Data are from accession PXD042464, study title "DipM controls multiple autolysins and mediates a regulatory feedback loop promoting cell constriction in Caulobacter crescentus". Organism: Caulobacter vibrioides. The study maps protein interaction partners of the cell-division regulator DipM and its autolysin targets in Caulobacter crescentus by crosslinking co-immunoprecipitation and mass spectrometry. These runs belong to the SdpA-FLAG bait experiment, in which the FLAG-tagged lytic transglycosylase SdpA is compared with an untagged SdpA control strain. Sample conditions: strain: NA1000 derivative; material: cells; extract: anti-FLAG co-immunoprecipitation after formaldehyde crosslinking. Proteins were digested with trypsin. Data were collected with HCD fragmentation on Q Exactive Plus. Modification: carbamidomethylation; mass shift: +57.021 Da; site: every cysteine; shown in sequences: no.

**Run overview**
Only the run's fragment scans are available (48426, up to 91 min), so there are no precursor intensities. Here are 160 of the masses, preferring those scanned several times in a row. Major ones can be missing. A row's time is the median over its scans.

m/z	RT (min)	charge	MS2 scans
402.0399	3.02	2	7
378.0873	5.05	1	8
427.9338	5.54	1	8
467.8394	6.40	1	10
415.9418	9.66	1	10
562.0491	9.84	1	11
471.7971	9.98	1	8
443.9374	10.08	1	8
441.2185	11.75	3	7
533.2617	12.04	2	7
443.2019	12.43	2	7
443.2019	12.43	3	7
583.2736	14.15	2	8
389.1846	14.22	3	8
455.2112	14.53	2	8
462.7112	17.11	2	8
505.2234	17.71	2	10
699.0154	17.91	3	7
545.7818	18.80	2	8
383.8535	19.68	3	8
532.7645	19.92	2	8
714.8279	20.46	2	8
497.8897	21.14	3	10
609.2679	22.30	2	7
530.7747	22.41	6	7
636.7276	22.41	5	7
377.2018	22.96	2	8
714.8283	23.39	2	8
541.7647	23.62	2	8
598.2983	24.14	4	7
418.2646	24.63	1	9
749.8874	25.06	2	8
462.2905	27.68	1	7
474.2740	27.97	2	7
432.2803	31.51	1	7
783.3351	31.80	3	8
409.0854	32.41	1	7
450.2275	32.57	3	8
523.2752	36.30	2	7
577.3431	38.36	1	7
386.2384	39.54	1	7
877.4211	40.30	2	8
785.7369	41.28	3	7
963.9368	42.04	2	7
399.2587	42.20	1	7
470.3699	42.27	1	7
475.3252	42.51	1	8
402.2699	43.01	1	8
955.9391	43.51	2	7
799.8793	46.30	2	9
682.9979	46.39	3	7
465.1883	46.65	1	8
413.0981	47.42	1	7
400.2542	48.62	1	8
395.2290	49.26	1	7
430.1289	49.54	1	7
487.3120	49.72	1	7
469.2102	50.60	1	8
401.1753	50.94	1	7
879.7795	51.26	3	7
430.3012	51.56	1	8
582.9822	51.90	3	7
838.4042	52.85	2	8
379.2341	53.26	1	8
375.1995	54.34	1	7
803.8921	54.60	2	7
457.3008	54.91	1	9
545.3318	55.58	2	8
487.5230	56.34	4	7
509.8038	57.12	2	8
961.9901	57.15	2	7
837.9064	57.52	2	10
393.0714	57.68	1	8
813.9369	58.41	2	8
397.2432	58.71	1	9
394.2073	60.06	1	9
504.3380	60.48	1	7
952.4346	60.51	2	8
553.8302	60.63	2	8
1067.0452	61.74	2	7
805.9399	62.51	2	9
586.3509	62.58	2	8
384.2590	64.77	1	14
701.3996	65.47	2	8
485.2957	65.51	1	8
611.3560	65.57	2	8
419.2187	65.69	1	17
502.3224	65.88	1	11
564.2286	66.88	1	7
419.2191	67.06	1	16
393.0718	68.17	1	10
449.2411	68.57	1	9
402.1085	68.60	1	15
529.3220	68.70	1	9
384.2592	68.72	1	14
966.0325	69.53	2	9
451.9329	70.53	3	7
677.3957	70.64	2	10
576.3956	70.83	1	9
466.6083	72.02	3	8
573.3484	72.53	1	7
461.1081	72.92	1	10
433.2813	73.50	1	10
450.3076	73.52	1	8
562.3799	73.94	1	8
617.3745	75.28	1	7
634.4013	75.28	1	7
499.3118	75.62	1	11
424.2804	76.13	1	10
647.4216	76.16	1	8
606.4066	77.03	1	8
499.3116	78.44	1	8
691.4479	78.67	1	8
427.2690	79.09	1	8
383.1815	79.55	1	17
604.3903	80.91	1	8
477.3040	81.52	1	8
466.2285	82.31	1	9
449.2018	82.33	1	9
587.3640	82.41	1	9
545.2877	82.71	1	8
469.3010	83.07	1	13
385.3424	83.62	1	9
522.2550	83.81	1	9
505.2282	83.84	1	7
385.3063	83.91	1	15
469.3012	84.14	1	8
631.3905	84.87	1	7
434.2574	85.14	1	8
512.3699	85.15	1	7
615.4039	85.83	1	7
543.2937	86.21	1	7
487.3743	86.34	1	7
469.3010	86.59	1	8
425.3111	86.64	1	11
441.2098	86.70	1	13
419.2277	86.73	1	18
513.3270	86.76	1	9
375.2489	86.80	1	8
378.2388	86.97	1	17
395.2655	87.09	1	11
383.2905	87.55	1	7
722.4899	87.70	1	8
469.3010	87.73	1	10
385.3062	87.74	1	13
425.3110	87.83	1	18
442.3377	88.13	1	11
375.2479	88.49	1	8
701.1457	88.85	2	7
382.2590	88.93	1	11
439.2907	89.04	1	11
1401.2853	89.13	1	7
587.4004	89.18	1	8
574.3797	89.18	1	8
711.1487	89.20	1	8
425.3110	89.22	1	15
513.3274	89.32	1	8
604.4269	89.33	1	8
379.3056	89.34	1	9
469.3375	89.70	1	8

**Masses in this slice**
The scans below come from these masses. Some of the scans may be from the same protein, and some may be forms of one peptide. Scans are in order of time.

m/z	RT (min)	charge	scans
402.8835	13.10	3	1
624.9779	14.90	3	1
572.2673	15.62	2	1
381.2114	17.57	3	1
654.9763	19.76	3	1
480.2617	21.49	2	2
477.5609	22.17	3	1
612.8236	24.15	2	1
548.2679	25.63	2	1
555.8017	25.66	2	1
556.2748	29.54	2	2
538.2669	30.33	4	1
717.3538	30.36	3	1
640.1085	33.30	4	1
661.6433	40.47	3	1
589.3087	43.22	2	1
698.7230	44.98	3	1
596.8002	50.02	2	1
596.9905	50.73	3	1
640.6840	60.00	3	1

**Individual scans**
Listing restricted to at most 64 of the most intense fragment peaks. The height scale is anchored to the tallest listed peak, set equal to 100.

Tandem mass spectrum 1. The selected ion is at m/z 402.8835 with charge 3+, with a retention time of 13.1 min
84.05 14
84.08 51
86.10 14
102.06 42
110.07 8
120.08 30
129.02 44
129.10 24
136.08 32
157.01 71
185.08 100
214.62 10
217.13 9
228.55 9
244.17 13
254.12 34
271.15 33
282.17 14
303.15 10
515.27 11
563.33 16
Fragment annotation: {"84.05": "E-H2O immonium", "84.08": "K-NH3 immonium", "102.06": "E immonium", "120.08": "F immonium", "129.10": "y1-H2O", "136.08": "Y immonium", "244.17": "y2", "254.12": "b2-NH3", "271.15": "b2", "282.17": "y4^2+", "515.27": "b4", "563.33": "y4"}
Call: NRPFEYRPK
Estimated confidence: near certain
Protein: DnaJ domain protein (CCNA_03105, A0A0H3CDY5)

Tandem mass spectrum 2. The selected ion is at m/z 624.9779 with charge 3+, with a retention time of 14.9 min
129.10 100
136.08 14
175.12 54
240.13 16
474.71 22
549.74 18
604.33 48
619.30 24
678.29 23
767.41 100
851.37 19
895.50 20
Fragment annotation: {"136.08": "Y immonium", "175.12": "y1", "619.30": "prec-NH3^3+", "678.29": "b5", "767.41": "y6", "895.50": "y7"}
Call: RDYNETAQKYNTTLR
Estimated confidence: very likely
Protein: LemA protein (CCNA_03568, A0A0H3CDF3)

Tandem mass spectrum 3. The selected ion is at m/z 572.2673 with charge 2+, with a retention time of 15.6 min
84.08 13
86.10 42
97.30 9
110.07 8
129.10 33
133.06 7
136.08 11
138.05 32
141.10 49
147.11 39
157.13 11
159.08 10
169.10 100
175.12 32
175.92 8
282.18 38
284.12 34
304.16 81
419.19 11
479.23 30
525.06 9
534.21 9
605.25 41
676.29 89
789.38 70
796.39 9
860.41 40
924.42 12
Fragment annotation: {"86.10": "L/I immonium", "141.10": "int. PA-CO", "159.08": "a2", "169.10": "int. PA", "175.12": "y1", "282.18": "int. PAL", "284.12": "b3", "304.16": "y2", "419.19": "y3", "479.23": "y9^2+", "534.21": "y4", "605.25": "y5", "676.29": "y6", "789.38": "y7", "860.41": "y8"}
Call: ADPALAADDER
Estimated confidence: near certain
Protein: Leucine--tRNA ligase (leuS, B8GW27)

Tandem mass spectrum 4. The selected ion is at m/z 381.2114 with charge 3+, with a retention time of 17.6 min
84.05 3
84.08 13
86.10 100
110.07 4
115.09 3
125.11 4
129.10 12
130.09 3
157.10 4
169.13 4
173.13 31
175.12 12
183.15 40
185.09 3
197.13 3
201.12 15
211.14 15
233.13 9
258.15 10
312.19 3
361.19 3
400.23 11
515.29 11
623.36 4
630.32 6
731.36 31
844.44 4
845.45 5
Fragment annotation: {"84.08": "K-NH3 immonium", "86.10": "L/I immonium", "129.10": "y1-H2O", "130.09": "y1-NH3", "157.10": "int. SP-CO", "173.13": "a2", "183.15": "int. PL-CO", "185.09": "int. SP", "201.12": "b2", "211.14": "int. PL", "258.15": "y4^2+", "312.19": "int. PLT", "515.29": "y4", "630.32": "y5", "731.36": "y6", "844.44": "y7"}
Call: LSPLTDDRPK
Estimated confidence: near certain
Protein: Nucleotidyltransferase family protein (CCNA_01210, A0A0H3C7D9)

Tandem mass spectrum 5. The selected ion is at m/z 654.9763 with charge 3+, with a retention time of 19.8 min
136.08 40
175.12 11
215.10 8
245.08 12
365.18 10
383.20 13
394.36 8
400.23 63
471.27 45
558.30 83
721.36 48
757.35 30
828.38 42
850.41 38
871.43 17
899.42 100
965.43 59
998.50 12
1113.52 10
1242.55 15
Fragment annotation: {"136.08": "Y immonium", "175.12": "y1", "215.10": "int. VD", "245.08": "int. DE", "383.20": "y3-NH3", "400.23": "y3", "471.27": "y4", "558.30": "y5", "721.36": "y6", "757.35": "b7", "828.38": "b8", "850.41": "y7", "871.43": "a9", "899.42": "b9", "965.43": "y8", "998.50": "b10", "1113.52": "b11", "1242.55": "b12"}
Call: AIRDGDEAAVDEYSAPQR
Estimated confidence: near certain
Protein: DUF2336 domain-containing protein (CCNA_00997, A0A0H3C584)

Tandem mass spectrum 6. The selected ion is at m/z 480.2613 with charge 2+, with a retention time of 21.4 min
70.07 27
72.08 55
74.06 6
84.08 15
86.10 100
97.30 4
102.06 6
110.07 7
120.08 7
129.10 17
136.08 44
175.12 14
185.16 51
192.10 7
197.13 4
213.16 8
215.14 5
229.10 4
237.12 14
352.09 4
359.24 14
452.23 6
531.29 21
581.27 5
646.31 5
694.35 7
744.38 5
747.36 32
Fragment annotation: {"72.08": "V immonium", "74.06": "T immonium", "86.10": "L/I immonium", "175.12": "y1", "185.16": "a2", "197.13": "int. LT-H2O", "213.16": "b2", "215.14": "int. LT", "359.24": "y3", "531.29": "y5", "646.31": "y6", "747.36": "y7"}
Call: VLTDGDALR
Estimated confidence: near certain
Protein: Nucleotidyltransferase family protein (CCNA_01210, A0A0H3C7D9)

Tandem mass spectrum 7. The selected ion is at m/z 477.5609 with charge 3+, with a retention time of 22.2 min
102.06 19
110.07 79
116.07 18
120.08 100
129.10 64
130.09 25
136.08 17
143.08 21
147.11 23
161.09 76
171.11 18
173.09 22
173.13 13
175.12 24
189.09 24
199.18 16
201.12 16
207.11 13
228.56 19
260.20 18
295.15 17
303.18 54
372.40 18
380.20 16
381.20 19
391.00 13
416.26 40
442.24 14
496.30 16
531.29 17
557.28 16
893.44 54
Fragment annotation: {"110.07": "H immonium", "120.08": "F immonium", "161.09": "a2", "175.12": "y1", "189.09": "b2", "303.18": "y3", "416.26": "y4", "531.29": "y5", "893.44": "y9"}
Call: TSPDHGTGFDIAGR
Estimated confidence: very likely
Protein: 4-hydroxythreonine-4-phosphate dehydrogenase (pdxA, Q9A7N4)

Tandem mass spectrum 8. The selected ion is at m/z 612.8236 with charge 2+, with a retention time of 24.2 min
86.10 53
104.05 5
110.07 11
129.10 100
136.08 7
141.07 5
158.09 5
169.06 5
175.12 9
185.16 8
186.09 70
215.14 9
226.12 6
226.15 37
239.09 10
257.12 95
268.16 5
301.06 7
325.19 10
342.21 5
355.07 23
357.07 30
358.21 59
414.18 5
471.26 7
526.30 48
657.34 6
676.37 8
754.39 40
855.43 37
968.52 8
Fragment annotation: {"86.10": "L/I immonium", "104.05": "M immonium", "158.09": "a2", "169.06": "b2-NH3", "186.09": "b2", "215.14": "int. LT", "226.15": "int. PK", "257.12": "b3", "358.21": "y3", "471.26": "b5", "526.30": "y5", "657.34": "y6", "754.39": "y7", "855.43": "y8", "968.52": "y9"}
Call: ANALTPMPAPKN
Estimated confidence: near certain
Protein: Phosphate-binding protein (CCNA_01583, A0A0H3C9T4)

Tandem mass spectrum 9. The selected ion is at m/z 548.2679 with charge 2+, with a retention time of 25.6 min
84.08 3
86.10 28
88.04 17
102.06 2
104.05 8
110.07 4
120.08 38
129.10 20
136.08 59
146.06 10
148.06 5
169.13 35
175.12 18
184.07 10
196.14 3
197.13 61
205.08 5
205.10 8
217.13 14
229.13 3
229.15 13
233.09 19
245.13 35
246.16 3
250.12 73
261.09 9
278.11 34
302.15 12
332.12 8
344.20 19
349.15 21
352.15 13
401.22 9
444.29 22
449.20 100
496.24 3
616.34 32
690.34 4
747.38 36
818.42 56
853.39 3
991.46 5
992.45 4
Fragment annotation: {"88.04": "D immonium", "104.05": "M immonium", "136.08": "Y immonium", "175.12": "y1", "229.13": "y2-NH3", "246.16": "y2", "250.12": "a2", "261.09": "b2-NH3", "278.11": "b2", "332.12": "b3-NH3", "349.15": "b3", "444.29": "y4", "616.34": "y6", "747.38": "y7", "818.42": "y8"}
Call: NYAMGDVVAR
Estimated confidence: near certain
Protein: Leucine--tRNA ligase (leuS, B8GW27)

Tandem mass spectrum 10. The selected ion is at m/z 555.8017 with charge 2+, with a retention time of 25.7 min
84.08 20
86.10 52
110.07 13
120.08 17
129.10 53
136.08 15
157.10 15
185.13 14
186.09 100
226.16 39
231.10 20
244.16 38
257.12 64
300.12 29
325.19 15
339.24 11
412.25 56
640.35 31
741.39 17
Compared with scan 8, this peptide measures about 114.04 Da lighter. Recurring here: scan 8's b2 and b3. Shifted by that mass: scan 8's y3 to 244.16 (y2 here), y5 to 412.25 (y4 here), y7 to 640.35 (y6 here), y8 to 741.39 (y7 here).
Fragment annotation: {"84.08": "K-NH3 immonium", "86.10": "L/I immonium", "129.10": "y1-H2O", "185.13": "int. AL", "186.09": "b2", "226.16": "y2-H2O", "244.16": "y2", "257.12": "b3", "412.25": "y4", "640.35": "y6", "741.39": "y7"}
Call: ANALTPMPAPK
Estimated confidence: near certain
Protein: Phosphate-binding protein (CCNA_01583, A0A0H3C9T4)

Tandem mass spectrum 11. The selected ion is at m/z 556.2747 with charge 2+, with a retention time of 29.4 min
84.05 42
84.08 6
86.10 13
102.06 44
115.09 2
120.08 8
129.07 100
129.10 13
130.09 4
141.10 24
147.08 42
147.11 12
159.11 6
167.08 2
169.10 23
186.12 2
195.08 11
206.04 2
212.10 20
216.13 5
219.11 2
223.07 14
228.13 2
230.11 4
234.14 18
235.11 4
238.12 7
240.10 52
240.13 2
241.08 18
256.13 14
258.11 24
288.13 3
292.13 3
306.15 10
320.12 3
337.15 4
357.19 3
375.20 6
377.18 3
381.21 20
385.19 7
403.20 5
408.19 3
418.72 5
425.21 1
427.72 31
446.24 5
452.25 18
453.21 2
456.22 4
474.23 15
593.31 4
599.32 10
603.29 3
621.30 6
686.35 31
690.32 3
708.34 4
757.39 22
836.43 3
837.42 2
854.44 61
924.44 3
Fragment annotation: {"84.05": "E-H2O immonium", "84.08": "K-NH3 immonium", "102.06": "a1", "120.08": "F immonium", "129.10": "y1-H2O", "130.09": "y1-NH3", "141.10": "int. PA-CO", "147.11": "y1", "169.10": "int. PA", "216.13": "y2-H2O", "219.11": "int. FA", "230.11": "a2", "234.14": "y2", "235.11": "int. SF", "238.12": "int. PAS-H2O", "240.10": "b2-H2O", "241.08": "b2-NH3", "256.13": "int. PAS", "258.11": "b2", "288.13": "int. ASF-H2O", "306.15": "int. ASF", "337.15": "b3-H2O", "377.18": "int. ASFA", "381.21": "y3", "403.20": "int. PASF", "408.19": "b4-H2O", "418.72": "y8-H2O^2+", "427.72": "y8^2+", "452.25": "y4", "474.23": "int. PASFA", "599.32": "y5", "621.30": "int. PASFAF", "686.35": "y6", "757.39": "y7", "836.43": "y8-H2O", "837.42": "y8-NH3", "854.44": "y8"}
Call: EQPASFAFSK
Estimated confidence: near certain
Protein: NADH-quinone oxidoreductase chain E (nuoE, A0A0H3C808)

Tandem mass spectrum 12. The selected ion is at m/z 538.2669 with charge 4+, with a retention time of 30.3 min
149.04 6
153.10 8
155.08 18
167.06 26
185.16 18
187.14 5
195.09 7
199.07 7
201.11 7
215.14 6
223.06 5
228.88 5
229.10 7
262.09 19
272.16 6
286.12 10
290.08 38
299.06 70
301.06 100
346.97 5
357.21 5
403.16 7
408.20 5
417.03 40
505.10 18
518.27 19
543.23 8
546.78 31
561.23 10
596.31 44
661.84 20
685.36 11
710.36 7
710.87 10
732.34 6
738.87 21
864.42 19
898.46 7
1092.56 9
Fragment annotation: {"262.09": "a2", "272.16": "int. LTG", "286.12": "int. GPM", "290.08": "b2", "357.21": "y3-NH3", "403.16": "b3", "408.20": "int. VGHN", "518.27": "y9^2+", "543.23": "b5-H2O", "546.78": "y10^2+", "561.23": "b5", "596.31": "y11^2+", "661.84": "y12^2+", "685.36": "y6", "710.36": "y13^2+", "738.87": "y14^2+", "898.46": "y8", "1092.56": "y10"}
Call: CELTGIGPMVGHNVSHSNIK
Estimated confidence: near certain
Protein: Large ribosomal subunit protein bL28 (rpmB, B8H0R5)

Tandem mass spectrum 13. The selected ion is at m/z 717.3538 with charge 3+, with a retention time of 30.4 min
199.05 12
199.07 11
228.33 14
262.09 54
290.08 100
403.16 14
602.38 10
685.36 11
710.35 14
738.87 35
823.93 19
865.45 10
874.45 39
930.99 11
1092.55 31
The same neutral mass as scan 12, at another charge and at about the same time. Shared peaks include scan 12's b2, b3, y6, y10, y13^2+ and y14^2+.
Fragment annotation: {"262.09": "a2", "290.08": "b2", "403.16": "b3", "685.36": "y6", "710.35": "y13^2+", "738.87": "y14^2+", "823.93": "y16^2+", "865.45": "y17-H2O^2+", "874.45": "y17^2+", "930.99": "y18^2+", "1092.55": "y10"}
Call: CELTGIGPMVGHNVSHSNIK
Estimated confidence: very likely
Protein: Large ribosomal subunit protein bL28 (rpmB, B8H0R5)

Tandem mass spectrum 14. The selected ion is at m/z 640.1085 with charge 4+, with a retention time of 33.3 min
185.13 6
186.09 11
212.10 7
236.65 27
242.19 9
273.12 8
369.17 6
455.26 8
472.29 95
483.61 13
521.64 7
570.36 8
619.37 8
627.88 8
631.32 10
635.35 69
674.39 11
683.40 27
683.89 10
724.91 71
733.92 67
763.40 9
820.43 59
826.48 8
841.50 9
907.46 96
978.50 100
Fragment annotation: {"185.13": "int. IA", "186.09": "int. GQ", "236.65": "y4^2+", "242.19": "b2", "273.12": "int. SGQ", "455.26": "y4-NH3", "472.29": "y4", "570.36": "b6", "619.37": "b13^2+", "635.35": "y5", "674.39": "b14-H2O^2+", "683.40": "b14^2+", "724.91": "b15-H2O^2+", "733.92": "b15^2+", "763.40": "y6", "820.43": "y7", "907.46": "y8", "978.50": "y9"}
Call: IKGASINGVKPTAQTIASGQYPLSR
Estimated confidence: very likely
Protein: Phosphate-binding protein (CCNA_01583, A0A0H3C9T4)

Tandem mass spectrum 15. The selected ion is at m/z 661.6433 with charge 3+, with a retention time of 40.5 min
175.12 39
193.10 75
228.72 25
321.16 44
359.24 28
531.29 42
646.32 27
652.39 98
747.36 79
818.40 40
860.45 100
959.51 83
Compared with scan 6, this peptide measures about 1023.40 Da heavier. Shared peaks include scan 6's y1, y3, y5, y6 and y7.
Fragment annotation: {"175.12": "y1", "359.24": "y3", "531.29": "y5", "646.32": "y6", "747.36": "y7", "860.45": "y8", "959.51": "y9"}
Call: AGGYDADDMKVLTDGDALR
Estimated confidence: very likely
Protein: Nucleotidyltransferase family protein (CCNA_01210, A0A0H3C7D9)

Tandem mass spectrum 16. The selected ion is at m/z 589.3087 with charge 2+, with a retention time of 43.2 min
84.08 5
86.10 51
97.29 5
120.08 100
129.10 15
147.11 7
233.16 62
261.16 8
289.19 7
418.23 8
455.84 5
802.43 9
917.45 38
Fragment annotation: {"84.08": "K-NH3 immonium", "86.10": "L/I immonium", "120.08": "F immonium", "129.10": "y1-H2O", "147.11": "y1", "233.16": "a2", "261.16": "b2", "289.19": "y3", "418.23": "y4", "802.43": "y8", "917.45": "y9"}
Call: FLDGLDVEAAK
Estimated confidence: near certain
Protein: Leucine--tRNA ligase (leuS, B8GW27)

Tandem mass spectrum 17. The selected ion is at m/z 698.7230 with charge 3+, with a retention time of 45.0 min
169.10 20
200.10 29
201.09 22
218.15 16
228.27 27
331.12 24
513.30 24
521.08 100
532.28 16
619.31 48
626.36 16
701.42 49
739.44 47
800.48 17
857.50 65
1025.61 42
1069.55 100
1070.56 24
Fragment annotation: {"169.10": "int. PA", "201.09": "int. AE", "218.15": "y2", "331.12": "int. SAGD", "513.30": "y11^2+", "626.36": "b6", "701.42": "y7", "739.44": "b7", "800.48": "y8", "857.50": "y9", "1069.55": "b11"}
Call: TSRPLAISAGDPAGVGAEIIAK
Estimated confidence: very likely
Protein: 4-hydroxythreonine-4-phosphate dehydrogenase (pdxA, Q9A7N4)

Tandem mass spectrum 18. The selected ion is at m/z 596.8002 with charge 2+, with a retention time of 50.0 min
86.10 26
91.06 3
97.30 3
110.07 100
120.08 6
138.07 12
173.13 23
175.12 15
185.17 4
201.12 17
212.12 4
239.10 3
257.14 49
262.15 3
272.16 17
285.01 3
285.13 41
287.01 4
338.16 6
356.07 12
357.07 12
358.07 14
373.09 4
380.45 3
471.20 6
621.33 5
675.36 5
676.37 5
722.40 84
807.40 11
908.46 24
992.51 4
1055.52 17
Fragment annotation: {"110.07": "H immonium", "120.08": "F immonium", "175.12": "y1", "257.14": "a2", "285.13": "b2", "338.16": "b3-H2O", "471.20": "b4", "722.40": "y6", "908.46": "y8", "1055.52": "y9"}
Call: HFADPFGVFR
Estimated confidence: very likely
Protein: DnaJ domain protein (CCNA_03105, A0A0H3CDY5)

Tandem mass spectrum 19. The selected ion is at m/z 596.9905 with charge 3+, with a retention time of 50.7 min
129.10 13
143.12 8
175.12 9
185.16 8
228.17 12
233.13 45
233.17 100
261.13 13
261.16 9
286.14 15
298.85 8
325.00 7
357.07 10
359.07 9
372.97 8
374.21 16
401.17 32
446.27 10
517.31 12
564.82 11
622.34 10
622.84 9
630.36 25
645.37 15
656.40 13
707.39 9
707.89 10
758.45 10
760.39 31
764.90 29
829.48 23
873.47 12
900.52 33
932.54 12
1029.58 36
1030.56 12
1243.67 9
Relative to scan 16, the neutral mass is about 611.35 Da heavier. Recurring here: scan 16's b2. Shifted by that mass: that scan's y1 to 758.45 (y7 here), y3 to 900.52 (y9 here), y4 to 1029.58 (y10 here).
Fragment annotation: {"175.12": "y1", "233.17": "a2", "261.16": "b2", "286.14": "int. LDG", "401.17": "int. DGLD", "564.82": "y11^2+", "622.34": "y12^2+", "630.36": "y6", "707.39": "y14^2+", "758.45": "y7", "760.39": "b7", "764.90": "y15^2+", "829.48": "y8", "900.52": "y9", "1029.58": "y10", "1243.67": "y12"}
Call: FLDGLDVEAAKAEAIAR
Estimated confidence: near certain
Protein: Leucine--tRNA ligase (leuS, B8GW27)

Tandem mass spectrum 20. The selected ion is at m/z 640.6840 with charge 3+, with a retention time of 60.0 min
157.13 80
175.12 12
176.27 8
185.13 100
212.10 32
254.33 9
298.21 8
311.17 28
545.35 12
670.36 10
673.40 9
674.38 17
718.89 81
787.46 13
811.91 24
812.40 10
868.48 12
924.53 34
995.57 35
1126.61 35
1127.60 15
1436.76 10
Fragment annotation: {"157.13": "a2", "175.12": "y1", "185.13": "b2", "212.10": "int. PN", "298.21": "b3", "311.17": "int. PNV", "545.35": "y5", "670.36": "y12^2+", "674.38": "y6", "718.89": "y13^2+", "787.46": "y7", "811.91": "y15^2+", "924.53": "y8", "995.57": "y9", "1126.61": "y10", "1436.76": "y13"}
Call: IALADPNVMAHLEGLTVR
Estimated confidence: near certain
Protein: Leucine--tRNA ligase (leuS, B8GW27)

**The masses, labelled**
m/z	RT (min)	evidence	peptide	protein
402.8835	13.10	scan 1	NRPFEYRPK	DnaJ domain protein (A0A0H3CDY5)
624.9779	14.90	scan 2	RDYNETAQKYNTTLR	LemA protein (A0A0H3CDF3)
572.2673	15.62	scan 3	ADPALAADDER	leuS
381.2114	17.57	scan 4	LSPLTDDRPK	Nucleotidyltransferase family protein (A0A0H3C7D9)
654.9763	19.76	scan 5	AIRDGDEAAVDEYSAPQR	DUF2336 domain-containing protein (A0A0H3C584)
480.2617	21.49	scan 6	VLTDGDALR	Nucleotidyltransferase family protein (A0A0H3C7D9)
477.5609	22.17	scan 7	TSPDHGTGFDIAGR	pdxA
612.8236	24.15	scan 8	ANALTPMPAPKN	Phosphate-binding protein (A0A0H3C9T4)
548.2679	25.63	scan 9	NYAMGDVVAR	leuS
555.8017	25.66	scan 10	ANALTPMPAPK	Phosphate-binding protein (A0A0H3C9T4)
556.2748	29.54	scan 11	EQPASFAFSK	nuoE
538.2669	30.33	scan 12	CELTGIGPMVGHNVSHSNIK	rpmB
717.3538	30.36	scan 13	CELTGIGPMVGHNVSHSNIK	rpmB
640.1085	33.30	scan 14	IKGASINGVKPTAQTIASGQYPLSR	Phosphate-binding protein (A0A0H3C9T4)
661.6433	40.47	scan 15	AGGYDADDMKVLTDGDALR	Nucleotidyltransferase family protein (A0A0H3C7D9)
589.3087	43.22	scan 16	FLDGLDVEAAK	leuS
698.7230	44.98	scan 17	TSRPLAISAGDPAGVGAEIIAK	pdxA
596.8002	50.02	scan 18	HFADPFGVFR	DnaJ domain protein (A0A0H3CDY5)
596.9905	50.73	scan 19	FLDGLDVEAAKAEAIAR	leuS
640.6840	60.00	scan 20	IALADPNVMAHLEGLTVR	leuS

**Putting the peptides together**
- Scans 1 and 18: 2 peptides of DnaJ domain protein (CCNA_03105, A0A0H3CDY5). These scans cover residues 2-10 and 126-135 of its 216 residues.
- Scans 3, 9, 16, 19 and 20: 5 peptides of Leucine--tRNA ligase (leuS, B8GW27). These scans cover residues 55-64, 394-410, 791-801 and 829-846 of its 861 residues.
- Scans 4, 6 and 15: 3 peptides of Nucleotidyltransferase family protein (CCNA_01210, A0A0H3C7D9). These scans cover residues 17-26 and 139-157 of its 253 residues.
- Scans 7 and 17: 2 peptides of 4-hydroxythreonine-4-phosphate dehydrogenase (pdxA, Q9A7N4). These scans cover residues 2-23 and 296-309 of its 333 residues.
- Scans 8, 10 and 14: 3 peptides of Phosphate-binding protein (CCNA_01583, A0A0H3C9T4). These scans cover residues 255-279 and 335-346 of its 346 residues.